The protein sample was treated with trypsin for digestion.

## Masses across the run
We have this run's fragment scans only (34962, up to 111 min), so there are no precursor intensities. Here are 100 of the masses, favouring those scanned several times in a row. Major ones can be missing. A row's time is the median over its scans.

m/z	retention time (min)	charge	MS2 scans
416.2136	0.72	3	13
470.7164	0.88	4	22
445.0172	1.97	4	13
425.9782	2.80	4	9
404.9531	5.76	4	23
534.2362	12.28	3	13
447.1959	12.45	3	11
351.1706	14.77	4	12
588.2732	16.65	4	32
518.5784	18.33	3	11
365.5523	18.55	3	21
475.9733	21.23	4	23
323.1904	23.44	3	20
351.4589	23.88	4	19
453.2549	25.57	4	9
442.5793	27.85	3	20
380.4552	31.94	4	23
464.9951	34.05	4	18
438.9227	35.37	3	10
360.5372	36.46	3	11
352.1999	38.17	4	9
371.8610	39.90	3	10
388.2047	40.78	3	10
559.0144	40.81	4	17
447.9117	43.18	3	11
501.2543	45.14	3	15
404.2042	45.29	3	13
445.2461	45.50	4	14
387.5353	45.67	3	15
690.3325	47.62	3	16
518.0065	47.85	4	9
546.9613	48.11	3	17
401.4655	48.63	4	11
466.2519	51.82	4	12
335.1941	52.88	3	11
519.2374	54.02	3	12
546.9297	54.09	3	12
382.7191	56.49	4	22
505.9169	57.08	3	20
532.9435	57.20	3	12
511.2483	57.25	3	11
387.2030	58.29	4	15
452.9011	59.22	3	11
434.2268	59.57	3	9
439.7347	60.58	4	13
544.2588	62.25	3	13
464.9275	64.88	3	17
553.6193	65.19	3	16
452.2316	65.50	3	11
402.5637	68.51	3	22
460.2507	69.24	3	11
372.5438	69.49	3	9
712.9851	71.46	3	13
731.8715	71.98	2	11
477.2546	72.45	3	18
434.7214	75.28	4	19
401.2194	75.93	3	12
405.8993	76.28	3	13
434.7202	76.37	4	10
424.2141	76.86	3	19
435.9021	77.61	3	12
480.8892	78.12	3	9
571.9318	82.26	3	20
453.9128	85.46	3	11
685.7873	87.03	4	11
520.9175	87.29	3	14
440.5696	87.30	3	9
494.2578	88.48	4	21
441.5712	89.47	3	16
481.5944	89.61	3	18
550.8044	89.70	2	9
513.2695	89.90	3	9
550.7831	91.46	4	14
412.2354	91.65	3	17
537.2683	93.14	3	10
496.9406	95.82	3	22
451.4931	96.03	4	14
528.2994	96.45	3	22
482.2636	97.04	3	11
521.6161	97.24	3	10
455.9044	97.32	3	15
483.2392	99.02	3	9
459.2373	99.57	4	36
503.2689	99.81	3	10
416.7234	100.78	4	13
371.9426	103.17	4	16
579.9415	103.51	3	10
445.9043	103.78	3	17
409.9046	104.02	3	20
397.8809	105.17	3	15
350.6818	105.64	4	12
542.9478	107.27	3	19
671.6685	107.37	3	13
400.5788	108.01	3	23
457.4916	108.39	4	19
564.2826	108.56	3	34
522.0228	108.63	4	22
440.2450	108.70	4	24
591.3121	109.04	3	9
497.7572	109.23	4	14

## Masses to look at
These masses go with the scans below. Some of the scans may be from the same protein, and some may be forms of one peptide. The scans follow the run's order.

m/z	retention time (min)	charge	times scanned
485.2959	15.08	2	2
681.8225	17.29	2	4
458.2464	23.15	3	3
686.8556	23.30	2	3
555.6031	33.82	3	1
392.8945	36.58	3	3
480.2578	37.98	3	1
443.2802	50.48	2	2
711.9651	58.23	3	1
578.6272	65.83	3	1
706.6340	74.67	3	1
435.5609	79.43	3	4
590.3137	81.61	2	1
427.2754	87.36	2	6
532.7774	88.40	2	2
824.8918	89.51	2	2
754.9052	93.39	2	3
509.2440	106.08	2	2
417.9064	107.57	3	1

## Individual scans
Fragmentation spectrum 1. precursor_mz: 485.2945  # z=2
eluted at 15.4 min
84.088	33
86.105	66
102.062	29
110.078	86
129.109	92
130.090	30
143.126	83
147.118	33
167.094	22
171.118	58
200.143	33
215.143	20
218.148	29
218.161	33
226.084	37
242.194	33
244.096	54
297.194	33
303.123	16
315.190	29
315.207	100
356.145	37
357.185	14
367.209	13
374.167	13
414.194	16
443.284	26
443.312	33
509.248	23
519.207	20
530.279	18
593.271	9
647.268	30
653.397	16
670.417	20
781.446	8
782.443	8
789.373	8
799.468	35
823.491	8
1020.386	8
Peak labels:
y2	218.148
y3	315.207
b4	414.194
y6-NH3	653.397
y6	670.417
y7-H2O	781.446
y7-NH3	782.443
y7	799.468
Best match: GLENLKPAK - confident, 99%
Source protein: Large ribosomal subunit protein uL15 (rplO, P56040)

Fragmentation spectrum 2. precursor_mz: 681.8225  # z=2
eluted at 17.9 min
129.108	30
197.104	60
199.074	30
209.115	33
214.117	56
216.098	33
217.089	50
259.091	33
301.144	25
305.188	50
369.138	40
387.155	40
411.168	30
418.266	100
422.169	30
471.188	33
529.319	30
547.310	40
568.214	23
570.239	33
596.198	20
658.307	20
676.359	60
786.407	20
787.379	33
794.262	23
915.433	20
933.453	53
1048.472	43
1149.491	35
Peak labels:
b2	214.117
int NT	216.098
int EE	259.091
y3	305.188
y4	418.266
y5	547.310
y6	676.359
y7-H2O	786.407
y7-NH3	787.379
y8-H2O	915.433
y8	933.453
y9	1048.472
Best match: VNTDEQEELSAK - confident, 99%
Source protein: Thioredoxin (trxA, P66928)

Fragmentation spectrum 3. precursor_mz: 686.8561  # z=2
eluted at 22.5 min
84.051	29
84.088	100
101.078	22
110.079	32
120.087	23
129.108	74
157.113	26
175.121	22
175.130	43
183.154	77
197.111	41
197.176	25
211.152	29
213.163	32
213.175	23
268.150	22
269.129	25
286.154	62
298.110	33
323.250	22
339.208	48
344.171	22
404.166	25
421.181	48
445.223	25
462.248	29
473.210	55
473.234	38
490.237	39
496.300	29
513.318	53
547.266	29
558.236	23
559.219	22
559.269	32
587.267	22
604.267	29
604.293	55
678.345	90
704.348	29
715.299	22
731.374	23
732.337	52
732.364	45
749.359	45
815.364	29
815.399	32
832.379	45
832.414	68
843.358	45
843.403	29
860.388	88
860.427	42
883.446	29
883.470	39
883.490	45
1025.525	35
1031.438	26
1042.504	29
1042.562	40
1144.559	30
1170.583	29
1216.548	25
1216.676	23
Peak labels:
y1	175.121
y2-NH3	286.154
b3-NH3	344.171
a4	462.248
b4-NH3	473.210
b4	490.237
y4	513.318
b5	547.266
b6-NH3	587.267
b6	604.293
p-NH3(2+)	678.345
a7	704.348
b7	732.337
b8-NH3	843.358
b8	860.388
y8	883.470
Best match: RGFEGGQQPLQR - confident, 99%
Source protein: Large ribosomal subunit protein uL15 (rplO, P56040)

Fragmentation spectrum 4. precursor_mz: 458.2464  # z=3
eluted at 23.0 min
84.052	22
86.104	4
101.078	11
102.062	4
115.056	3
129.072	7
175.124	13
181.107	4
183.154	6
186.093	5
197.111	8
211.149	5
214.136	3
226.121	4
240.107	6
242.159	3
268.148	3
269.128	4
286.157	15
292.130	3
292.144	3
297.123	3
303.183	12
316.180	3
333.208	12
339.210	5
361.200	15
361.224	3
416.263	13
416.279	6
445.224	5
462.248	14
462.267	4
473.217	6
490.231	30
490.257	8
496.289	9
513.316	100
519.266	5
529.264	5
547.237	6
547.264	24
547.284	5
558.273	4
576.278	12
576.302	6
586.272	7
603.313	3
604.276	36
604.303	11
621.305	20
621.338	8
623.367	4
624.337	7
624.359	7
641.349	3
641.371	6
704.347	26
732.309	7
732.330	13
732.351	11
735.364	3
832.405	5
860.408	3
Same neutral mass as scan 3, in a different charge state. Recurring here: that scan's b5, b7 and y4.
Peak labels:
int QP	226.121
y2	303.183
a3	333.208
b3	361.200
y3	416.263
b4-NH3	473.217
y4-NH3	496.289
y4	513.316
a5	519.266
b5	547.264
b6-H2O	586.272
b6	604.276
y5-NH3	624.337
y5	641.371
a7	704.347
b7	732.351
a8	832.405
b8	860.408
Best match: RGFEGGQQPLQR - confident, 99%
Source protein: Large ribosomal subunit protein uL15 (rplO, P56040)

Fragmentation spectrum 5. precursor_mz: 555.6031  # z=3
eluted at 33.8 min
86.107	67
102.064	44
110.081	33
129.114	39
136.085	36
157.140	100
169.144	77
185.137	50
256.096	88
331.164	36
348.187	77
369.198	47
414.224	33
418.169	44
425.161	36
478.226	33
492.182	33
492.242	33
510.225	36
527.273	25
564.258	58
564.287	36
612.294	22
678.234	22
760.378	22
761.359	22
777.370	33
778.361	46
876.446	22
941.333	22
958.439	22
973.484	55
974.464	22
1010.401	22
Peak labels:
y3-NH3	331.164
y3	348.187
y5	564.258
y7	777.370
y8	876.446
y9	973.484
Best match: ALSGESM[Oxidation]PVNVSENSK - fairly confident, 90%
Source protein: Cadmium, zinc and cobalt-transporting ATPase (cadA, Q59465)

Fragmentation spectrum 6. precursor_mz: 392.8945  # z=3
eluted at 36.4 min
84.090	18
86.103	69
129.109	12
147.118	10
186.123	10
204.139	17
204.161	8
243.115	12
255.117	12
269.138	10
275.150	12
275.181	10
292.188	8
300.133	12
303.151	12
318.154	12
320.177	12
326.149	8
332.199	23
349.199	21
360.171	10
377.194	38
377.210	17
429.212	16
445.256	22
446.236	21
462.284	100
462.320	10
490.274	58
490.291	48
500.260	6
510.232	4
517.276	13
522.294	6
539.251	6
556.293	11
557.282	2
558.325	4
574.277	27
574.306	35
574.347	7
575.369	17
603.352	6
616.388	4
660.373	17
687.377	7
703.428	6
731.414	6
Peak labels:
y2-H2O	186.123
int GANG	300.133
b2-NH3	303.151
b2	320.177
y4	332.199
a3	349.199
b3-NH3	360.171
b3	377.194
y5-NH3	429.212
y5	446.236
a4	462.284
b4	490.274
y6	517.276
a5	575.369
b5	603.352
b6	660.373
y8	687.377
a7	703.428
b7	731.414
Best match: RYGLIGANGAGK - confident, 99%
Source protein: Probable ATP-binding protein YbiT (B0X41_02660, A0AB36KGP9)

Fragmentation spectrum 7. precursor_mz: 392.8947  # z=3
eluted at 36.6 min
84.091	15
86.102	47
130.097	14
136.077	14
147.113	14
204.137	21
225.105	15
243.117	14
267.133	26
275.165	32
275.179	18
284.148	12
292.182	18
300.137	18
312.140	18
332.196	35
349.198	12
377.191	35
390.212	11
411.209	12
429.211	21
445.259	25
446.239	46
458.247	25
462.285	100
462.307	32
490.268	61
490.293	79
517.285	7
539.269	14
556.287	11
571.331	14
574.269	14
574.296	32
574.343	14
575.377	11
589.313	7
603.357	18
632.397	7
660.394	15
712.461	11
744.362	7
Same precursor as scan 6 and at about the same time. Recurring here: scan 6's b3, b4, b5, y4 and y5.
Peak labels:
Imm-Y	136.077
y1	147.113
y2	204.137
a2	292.182
y4	332.196
a3	349.198
b3	377.191
y5-NH3	429.211
y5	446.239
a4	462.285
b4	490.268
y7	574.296
b5	603.357
b6	660.394
Best match: RYGLIGANGAGK - confident, 99%
Source protein: Probable ATP-binding protein YbiT (B0X41_02660, A0AB36KGP9)

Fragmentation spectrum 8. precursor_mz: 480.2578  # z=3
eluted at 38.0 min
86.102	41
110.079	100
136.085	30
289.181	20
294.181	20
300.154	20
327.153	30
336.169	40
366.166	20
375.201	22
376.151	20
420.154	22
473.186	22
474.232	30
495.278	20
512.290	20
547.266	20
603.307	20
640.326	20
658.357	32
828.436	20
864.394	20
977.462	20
Peak labels: no ion series assigned
Best match: none found

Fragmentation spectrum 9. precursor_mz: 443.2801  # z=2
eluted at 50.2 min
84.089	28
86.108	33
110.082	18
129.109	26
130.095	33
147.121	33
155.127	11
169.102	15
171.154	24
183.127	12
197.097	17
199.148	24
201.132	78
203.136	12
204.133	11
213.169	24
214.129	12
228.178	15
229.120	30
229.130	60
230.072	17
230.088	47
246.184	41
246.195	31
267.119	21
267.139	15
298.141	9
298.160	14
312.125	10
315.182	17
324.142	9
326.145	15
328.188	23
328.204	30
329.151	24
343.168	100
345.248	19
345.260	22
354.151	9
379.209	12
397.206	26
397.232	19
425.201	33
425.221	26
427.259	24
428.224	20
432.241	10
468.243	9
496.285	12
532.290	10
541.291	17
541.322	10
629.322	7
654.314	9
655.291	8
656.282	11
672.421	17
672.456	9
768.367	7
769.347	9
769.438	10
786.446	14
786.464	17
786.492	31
Peak labels:
y2	246.184
b3-NH3	312.125
y6-NH3(2+)	328.204
b3	329.151
y3	345.248
b4-NH3	425.201
b5	541.291
y6	672.421
y7-NH3	769.438
y7	786.464
Best match: VNDIVVVK - fairly confident, 95%
Source protein: Cadmium, zinc and cobalt-transporting ATPase (cadA, Q59465)

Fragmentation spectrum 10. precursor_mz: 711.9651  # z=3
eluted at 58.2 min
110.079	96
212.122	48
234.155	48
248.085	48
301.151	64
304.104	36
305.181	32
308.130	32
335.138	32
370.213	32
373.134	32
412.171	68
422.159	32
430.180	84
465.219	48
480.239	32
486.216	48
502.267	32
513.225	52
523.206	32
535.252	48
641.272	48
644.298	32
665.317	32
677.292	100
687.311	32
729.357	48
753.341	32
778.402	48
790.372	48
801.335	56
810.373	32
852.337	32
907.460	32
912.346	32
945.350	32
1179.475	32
Peak labels:
y3	305.181
y4	465.219
b5-CH4SO	641.272
y6	677.292
b6-NH3	801.335
y10	1179.475
Best match: M[Oxidation]QEYHIHNLDC[Carbamidomethyl]PDC[Carbamidomethyl]ASK - fairly confident, 90%
Source protein: Cadmium, zinc and cobalt-transporting ATPase (cadA, Q59465)

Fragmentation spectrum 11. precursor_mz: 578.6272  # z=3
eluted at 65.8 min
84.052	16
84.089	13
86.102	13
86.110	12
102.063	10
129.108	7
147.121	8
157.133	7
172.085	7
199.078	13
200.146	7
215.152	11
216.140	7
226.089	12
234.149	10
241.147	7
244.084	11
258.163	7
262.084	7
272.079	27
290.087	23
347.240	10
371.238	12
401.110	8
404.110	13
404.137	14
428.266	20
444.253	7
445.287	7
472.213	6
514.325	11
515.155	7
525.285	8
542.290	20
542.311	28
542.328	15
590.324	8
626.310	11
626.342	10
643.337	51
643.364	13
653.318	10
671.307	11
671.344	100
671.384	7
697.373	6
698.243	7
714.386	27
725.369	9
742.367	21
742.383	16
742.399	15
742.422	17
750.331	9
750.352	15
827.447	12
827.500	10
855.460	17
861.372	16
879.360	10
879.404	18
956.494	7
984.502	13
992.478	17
Peak labels:
y2	234.149
b2	258.163
b3	371.238
b4	428.266
y4-NH3	444.253
b5-NH3	525.285
b5	542.311
y5	590.324
b6	671.344
b7-NH3	725.369
b7	742.383
y6	750.352
b8	855.460
y7-H2O	861.372
y7	879.404
b9	984.502
y8	992.478
Best match: RTIGNEALEC[Carbamidomethyl]ENISK - confident, 99%
Source protein: Probable ATP-binding protein YbiT (B0X41_02660, A0AB36KGP9)

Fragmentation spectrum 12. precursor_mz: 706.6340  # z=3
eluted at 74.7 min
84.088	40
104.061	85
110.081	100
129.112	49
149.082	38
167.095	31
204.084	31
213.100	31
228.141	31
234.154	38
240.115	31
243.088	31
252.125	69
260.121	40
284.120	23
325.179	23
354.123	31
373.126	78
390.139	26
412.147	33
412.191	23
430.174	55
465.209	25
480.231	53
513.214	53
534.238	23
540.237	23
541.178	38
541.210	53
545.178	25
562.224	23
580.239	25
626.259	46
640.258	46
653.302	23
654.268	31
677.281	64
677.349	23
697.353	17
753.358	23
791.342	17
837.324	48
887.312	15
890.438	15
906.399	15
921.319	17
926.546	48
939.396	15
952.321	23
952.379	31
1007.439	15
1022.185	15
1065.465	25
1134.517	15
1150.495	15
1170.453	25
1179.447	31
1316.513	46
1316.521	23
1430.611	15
Peak labels:
y4	465.209
y5-H2O	562.224
y5	580.239
y6	677.281
y7	837.324
b7	939.396
y10	1179.447
y11	1316.521
Best match: MQEYHIHNLDC[Carbamidomethyl]PDC[Carbamidomethyl]ASK - fairly confident, 90%
Source protein: Cadmium, zinc and cobalt-transporting ATPase (cadA, Q59465)

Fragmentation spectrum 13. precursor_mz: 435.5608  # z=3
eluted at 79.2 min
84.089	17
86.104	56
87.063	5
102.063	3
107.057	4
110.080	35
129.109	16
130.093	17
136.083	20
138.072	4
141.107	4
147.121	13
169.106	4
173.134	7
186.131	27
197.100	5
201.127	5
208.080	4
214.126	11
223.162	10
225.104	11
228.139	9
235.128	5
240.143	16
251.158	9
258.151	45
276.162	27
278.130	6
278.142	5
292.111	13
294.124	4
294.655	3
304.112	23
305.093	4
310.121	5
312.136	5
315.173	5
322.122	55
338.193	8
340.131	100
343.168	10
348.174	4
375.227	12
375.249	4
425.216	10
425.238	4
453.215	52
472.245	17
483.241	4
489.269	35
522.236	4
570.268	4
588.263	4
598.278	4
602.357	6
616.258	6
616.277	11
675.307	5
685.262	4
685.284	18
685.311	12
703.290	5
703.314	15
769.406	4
Peak labels:
y2-H2O	258.151
y2	276.162
a3	312.136
b3-H2O	322.122
b3	340.131
int NVE	343.168
y3	375.227
a4	425.216
b4	453.215
y4-NH3	472.245
y4	489.269
y5	602.357
b5	616.277
b6-H2O	685.311
b6	703.314
Best match: DSHIYSINVEK - confident, 99%
Source protein: Large ribosomal subunit protein uL15 (rplO, P56040)

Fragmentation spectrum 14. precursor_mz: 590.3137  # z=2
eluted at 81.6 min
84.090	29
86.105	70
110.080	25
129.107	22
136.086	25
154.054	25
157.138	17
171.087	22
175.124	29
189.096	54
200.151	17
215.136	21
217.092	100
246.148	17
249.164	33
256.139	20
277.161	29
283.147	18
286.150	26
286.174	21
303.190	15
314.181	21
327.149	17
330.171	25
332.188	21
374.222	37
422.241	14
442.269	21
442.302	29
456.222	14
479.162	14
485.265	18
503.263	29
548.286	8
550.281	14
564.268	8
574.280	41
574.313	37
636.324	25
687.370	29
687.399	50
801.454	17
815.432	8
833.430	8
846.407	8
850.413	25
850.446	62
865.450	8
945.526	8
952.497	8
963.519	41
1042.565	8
Peak labels:
y3-NH3	286.150
b3	330.171
y4	374.222
y5	503.263
y7	687.370
y8-NH3	833.430
y8	850.446
y9-H2O	945.526
y9	963.519
Best match: SEIYIAEAGAR - confident, 99%
Source protein: UDP-N-acetylmuramoyl-tripeptide--D-alanyl-D-alanine ligase (EC547_00285, A0AB37V2E2)

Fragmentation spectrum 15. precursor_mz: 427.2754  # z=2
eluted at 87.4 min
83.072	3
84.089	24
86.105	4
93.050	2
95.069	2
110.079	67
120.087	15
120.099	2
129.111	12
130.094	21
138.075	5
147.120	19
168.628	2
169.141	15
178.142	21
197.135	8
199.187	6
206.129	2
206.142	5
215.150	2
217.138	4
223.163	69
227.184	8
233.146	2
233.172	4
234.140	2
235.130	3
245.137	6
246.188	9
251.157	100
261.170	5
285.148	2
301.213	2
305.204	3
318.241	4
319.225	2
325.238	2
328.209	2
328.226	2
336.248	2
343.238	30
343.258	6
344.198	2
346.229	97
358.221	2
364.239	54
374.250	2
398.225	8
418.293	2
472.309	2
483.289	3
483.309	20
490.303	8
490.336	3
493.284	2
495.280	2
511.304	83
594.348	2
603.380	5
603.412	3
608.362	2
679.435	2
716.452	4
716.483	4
Peak labels:
b2-H2O	233.146
y2	246.188
b2	251.157
a3	336.248
y3	343.238
int FPV	344.198
b3-H2O	346.229
b3	364.239
int LIF	374.250
a4	483.309
y4	490.303
b4-H2O	493.284
b4	511.304
y5	603.380
b5	608.362
y6	716.483
Best match: HLIFPVK - confident, 98%
Source protein: Large ribosomal subunit protein bL25 (rplY, P56078)

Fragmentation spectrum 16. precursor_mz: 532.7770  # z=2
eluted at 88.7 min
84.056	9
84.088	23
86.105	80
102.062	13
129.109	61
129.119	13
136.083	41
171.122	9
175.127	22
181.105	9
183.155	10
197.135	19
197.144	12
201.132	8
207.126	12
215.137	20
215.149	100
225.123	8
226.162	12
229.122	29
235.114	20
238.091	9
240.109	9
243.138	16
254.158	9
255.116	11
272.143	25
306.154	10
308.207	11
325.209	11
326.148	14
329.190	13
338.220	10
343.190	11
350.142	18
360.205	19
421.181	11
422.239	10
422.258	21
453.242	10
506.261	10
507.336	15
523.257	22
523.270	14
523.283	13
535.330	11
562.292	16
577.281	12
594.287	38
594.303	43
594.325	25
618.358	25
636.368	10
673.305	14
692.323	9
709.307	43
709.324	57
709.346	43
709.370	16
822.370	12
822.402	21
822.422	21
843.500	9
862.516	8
Peak labels:
a2	215.137
b2-H2O	225.123
b2	243.138
y3	360.205
b4-H2O	453.242
y4	523.257
y5-NH3	577.281
y5	594.303
y6	709.324
y7	822.402
Best match: ELIDAYANR - confident, 99%
Source protein: Probable ATP-binding protein YbiT (B0X41_02660, A0AB36KGP9)

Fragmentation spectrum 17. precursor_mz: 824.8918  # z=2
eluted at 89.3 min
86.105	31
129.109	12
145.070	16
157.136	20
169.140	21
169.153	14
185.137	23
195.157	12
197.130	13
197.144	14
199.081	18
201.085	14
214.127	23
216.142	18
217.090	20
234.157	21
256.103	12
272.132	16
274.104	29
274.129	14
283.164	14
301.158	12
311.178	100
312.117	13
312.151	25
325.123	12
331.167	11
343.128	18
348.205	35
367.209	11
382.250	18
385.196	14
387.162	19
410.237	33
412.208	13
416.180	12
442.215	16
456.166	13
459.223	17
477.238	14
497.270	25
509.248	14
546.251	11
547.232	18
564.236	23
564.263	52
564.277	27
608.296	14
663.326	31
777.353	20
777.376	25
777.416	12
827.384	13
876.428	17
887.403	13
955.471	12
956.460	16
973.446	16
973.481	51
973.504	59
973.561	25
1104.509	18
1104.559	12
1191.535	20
Against scan 5, this peptide measures about 16.02 Da lighter. Recurring here: scan 5's y5, y7, y8 and y9.
Peak labels:
a2	157.136
int SGE	274.104
y3-NH3	331.167
int MPVN	442.215
y4-H2O	459.223
y4	477.238
int PVNVS	497.270
y5-H2O	546.251
y5-NH3	547.232
y5	564.263
y6	663.326
y7	777.376
y8	876.428
y9-H2O	955.471
y9-NH3	956.460
y9	973.504
Best match: ALSGESMPVNVSENSK - fairly confident, 90%
Source protein: Cadmium, zinc and cobalt-transporting ATPase (cadA, Q59465)

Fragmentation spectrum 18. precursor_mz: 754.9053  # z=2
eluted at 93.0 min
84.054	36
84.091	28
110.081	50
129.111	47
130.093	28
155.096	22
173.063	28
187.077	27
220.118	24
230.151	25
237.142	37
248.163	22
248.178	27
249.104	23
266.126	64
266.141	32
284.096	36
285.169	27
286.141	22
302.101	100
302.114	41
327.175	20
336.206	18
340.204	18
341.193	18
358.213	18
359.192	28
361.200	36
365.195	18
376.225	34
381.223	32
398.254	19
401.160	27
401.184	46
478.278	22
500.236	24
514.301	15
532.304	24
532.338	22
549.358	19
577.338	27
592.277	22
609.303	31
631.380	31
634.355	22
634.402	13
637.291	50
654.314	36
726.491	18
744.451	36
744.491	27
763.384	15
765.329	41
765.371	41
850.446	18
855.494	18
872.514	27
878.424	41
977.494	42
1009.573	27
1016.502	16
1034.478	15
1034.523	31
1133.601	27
Peak labels:
y2-H2O	230.151
y2	248.163
int GEV	286.141
b3	302.101
y3-H2O	358.213
y3-NH3	359.192
int VHQ	365.195
y3	376.225
b4	401.160
int VHQL	478.278
b5	500.236
y5-H2O	514.301
y5	532.304
y6	631.380
b6	637.291
y7	744.451
y8-NH3	855.494
y8	872.514
b8	878.424
b9	977.494
y9	1009.573
b10-H2O	1016.502
b10	1034.523
b11	1133.601
Best match: DGEVVHQLVGVQTK - confident, 99%
Source protein: Thioredoxin (trxA, P66928)

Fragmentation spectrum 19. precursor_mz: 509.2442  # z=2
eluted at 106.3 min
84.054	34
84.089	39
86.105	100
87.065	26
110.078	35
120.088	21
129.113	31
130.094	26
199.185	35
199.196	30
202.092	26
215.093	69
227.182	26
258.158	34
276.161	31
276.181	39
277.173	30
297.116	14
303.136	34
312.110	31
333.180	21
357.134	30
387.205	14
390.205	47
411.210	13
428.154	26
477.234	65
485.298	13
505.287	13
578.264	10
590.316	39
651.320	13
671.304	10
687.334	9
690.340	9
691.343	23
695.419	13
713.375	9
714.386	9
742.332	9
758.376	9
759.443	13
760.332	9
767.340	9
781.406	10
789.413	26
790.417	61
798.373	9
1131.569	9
Peak labels:
y2	276.161
y3	333.180
y4	390.205
b4	428.154
y5	477.234
y6	590.316
b8	742.332
y8	758.376
Best match: C[Carbamidomethyl]VN[Ammonia-loss]ALSGGEK - leaning, 70%
Source protein: Probable ATP-binding protein YbiT (B0X41_02660, A0AB36KGP9), if the peptide is right

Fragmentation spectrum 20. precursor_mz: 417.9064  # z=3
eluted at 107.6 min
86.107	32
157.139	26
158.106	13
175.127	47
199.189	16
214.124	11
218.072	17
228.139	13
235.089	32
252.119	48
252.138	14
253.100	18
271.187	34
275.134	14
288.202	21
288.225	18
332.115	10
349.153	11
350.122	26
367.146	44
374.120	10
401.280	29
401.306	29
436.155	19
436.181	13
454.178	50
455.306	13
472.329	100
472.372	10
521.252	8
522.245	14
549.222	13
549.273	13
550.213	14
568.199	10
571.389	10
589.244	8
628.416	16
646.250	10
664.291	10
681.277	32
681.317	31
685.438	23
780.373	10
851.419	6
Peak labels:
y2	288.202
y3	401.280
b4-H2O	436.155
y4-NH3	455.306
y4	472.329
y5	571.389
y6	628.416
y7	685.438
b8	780.373
Best match: NHDSIGGVALIR - confident, 99%
Source protein: Chorismate synthase (aroC, P56122)

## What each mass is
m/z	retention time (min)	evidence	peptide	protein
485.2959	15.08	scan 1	GLENLKPAK	rplO
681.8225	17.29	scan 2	VNTDEQEELSAK	trxA
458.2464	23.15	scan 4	RGFEGGQQPLQR	rplO
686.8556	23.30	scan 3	RGFEGGQQPLQR	rplO
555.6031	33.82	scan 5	ALSGESM[Oxidation]PVNVSENSK	cadA
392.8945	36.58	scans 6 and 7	RYGLIGANGAGK	Probable ATP-binding protein YbiT (A0AB36KGP9)
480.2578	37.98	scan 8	unassigned	-
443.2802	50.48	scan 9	VNDIVVVK	cadA
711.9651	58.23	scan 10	M[Oxidation]QEYHIHNLDC[Carbamidomethyl]PDC[Carbamidomethyl]ASK	cadA
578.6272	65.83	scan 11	RTIGNEALEC[Carbamidomethyl]ENISK	Probable ATP-binding protein YbiT (A0AB36KGP9)
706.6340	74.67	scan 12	MQEYHIHNLDC[Carbamidomethyl]PDC[Carbamidomethyl]ASK	cadA
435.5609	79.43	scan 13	DSHIYSINVEK	rplO
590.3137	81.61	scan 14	SEIYIAEAGAR	UDP-N-acetylmuramoyl-tripeptide--D-alanyl-D-alanine ligase (A0AB37V2E2)
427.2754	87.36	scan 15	HLIFPVK	rplY
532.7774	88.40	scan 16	ELIDAYANR	Probable ATP-binding protein YbiT (A0AB36KGP9)
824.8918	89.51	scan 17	ALSGESMPVNVSENSK	cadA
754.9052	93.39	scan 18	DGEVVHQLVGVQTK	trxA
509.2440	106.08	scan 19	C[Carbamidomethyl]VN[Ammonia-loss]ALSGGEK (uncertain)	Probable ATP-binding protein YbiT (A0AB36KGP9), if the peptide is right
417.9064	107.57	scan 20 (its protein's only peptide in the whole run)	NHDSIGGVALIR	aroC (rests on one peptide)

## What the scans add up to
- Scans 1, 3, 4 and 13: 3 peptides of Large ribosomal subunit protein uL15 (rplO, P56040). These scans cover residues 2-10, 48-59 and 70-80 of its 133 residues.
- Scans 2 and 18: 2 peptides of Thioredoxin (trxA, P66928). These scans cover residues 56-67 and 81-94 of its 106 residues.
- Scans 5, 9, 10, 12 and 17: 3 peptides of Cadmium, zinc and cobalt-transporting ATPase (cadA, Q59465). These scans cover residues 1-17, 209-216 and 238-253 of its 686 residues.
- Scans 6, 7, 11 and 16: 3 peptides of Probable ATP-binding protein YbiT (B0X41_02660, A0AB36KGP9). These scans cover residues 29-40, 315-329 and 497-505 of its 533 residues. Scan 19 may belong here too.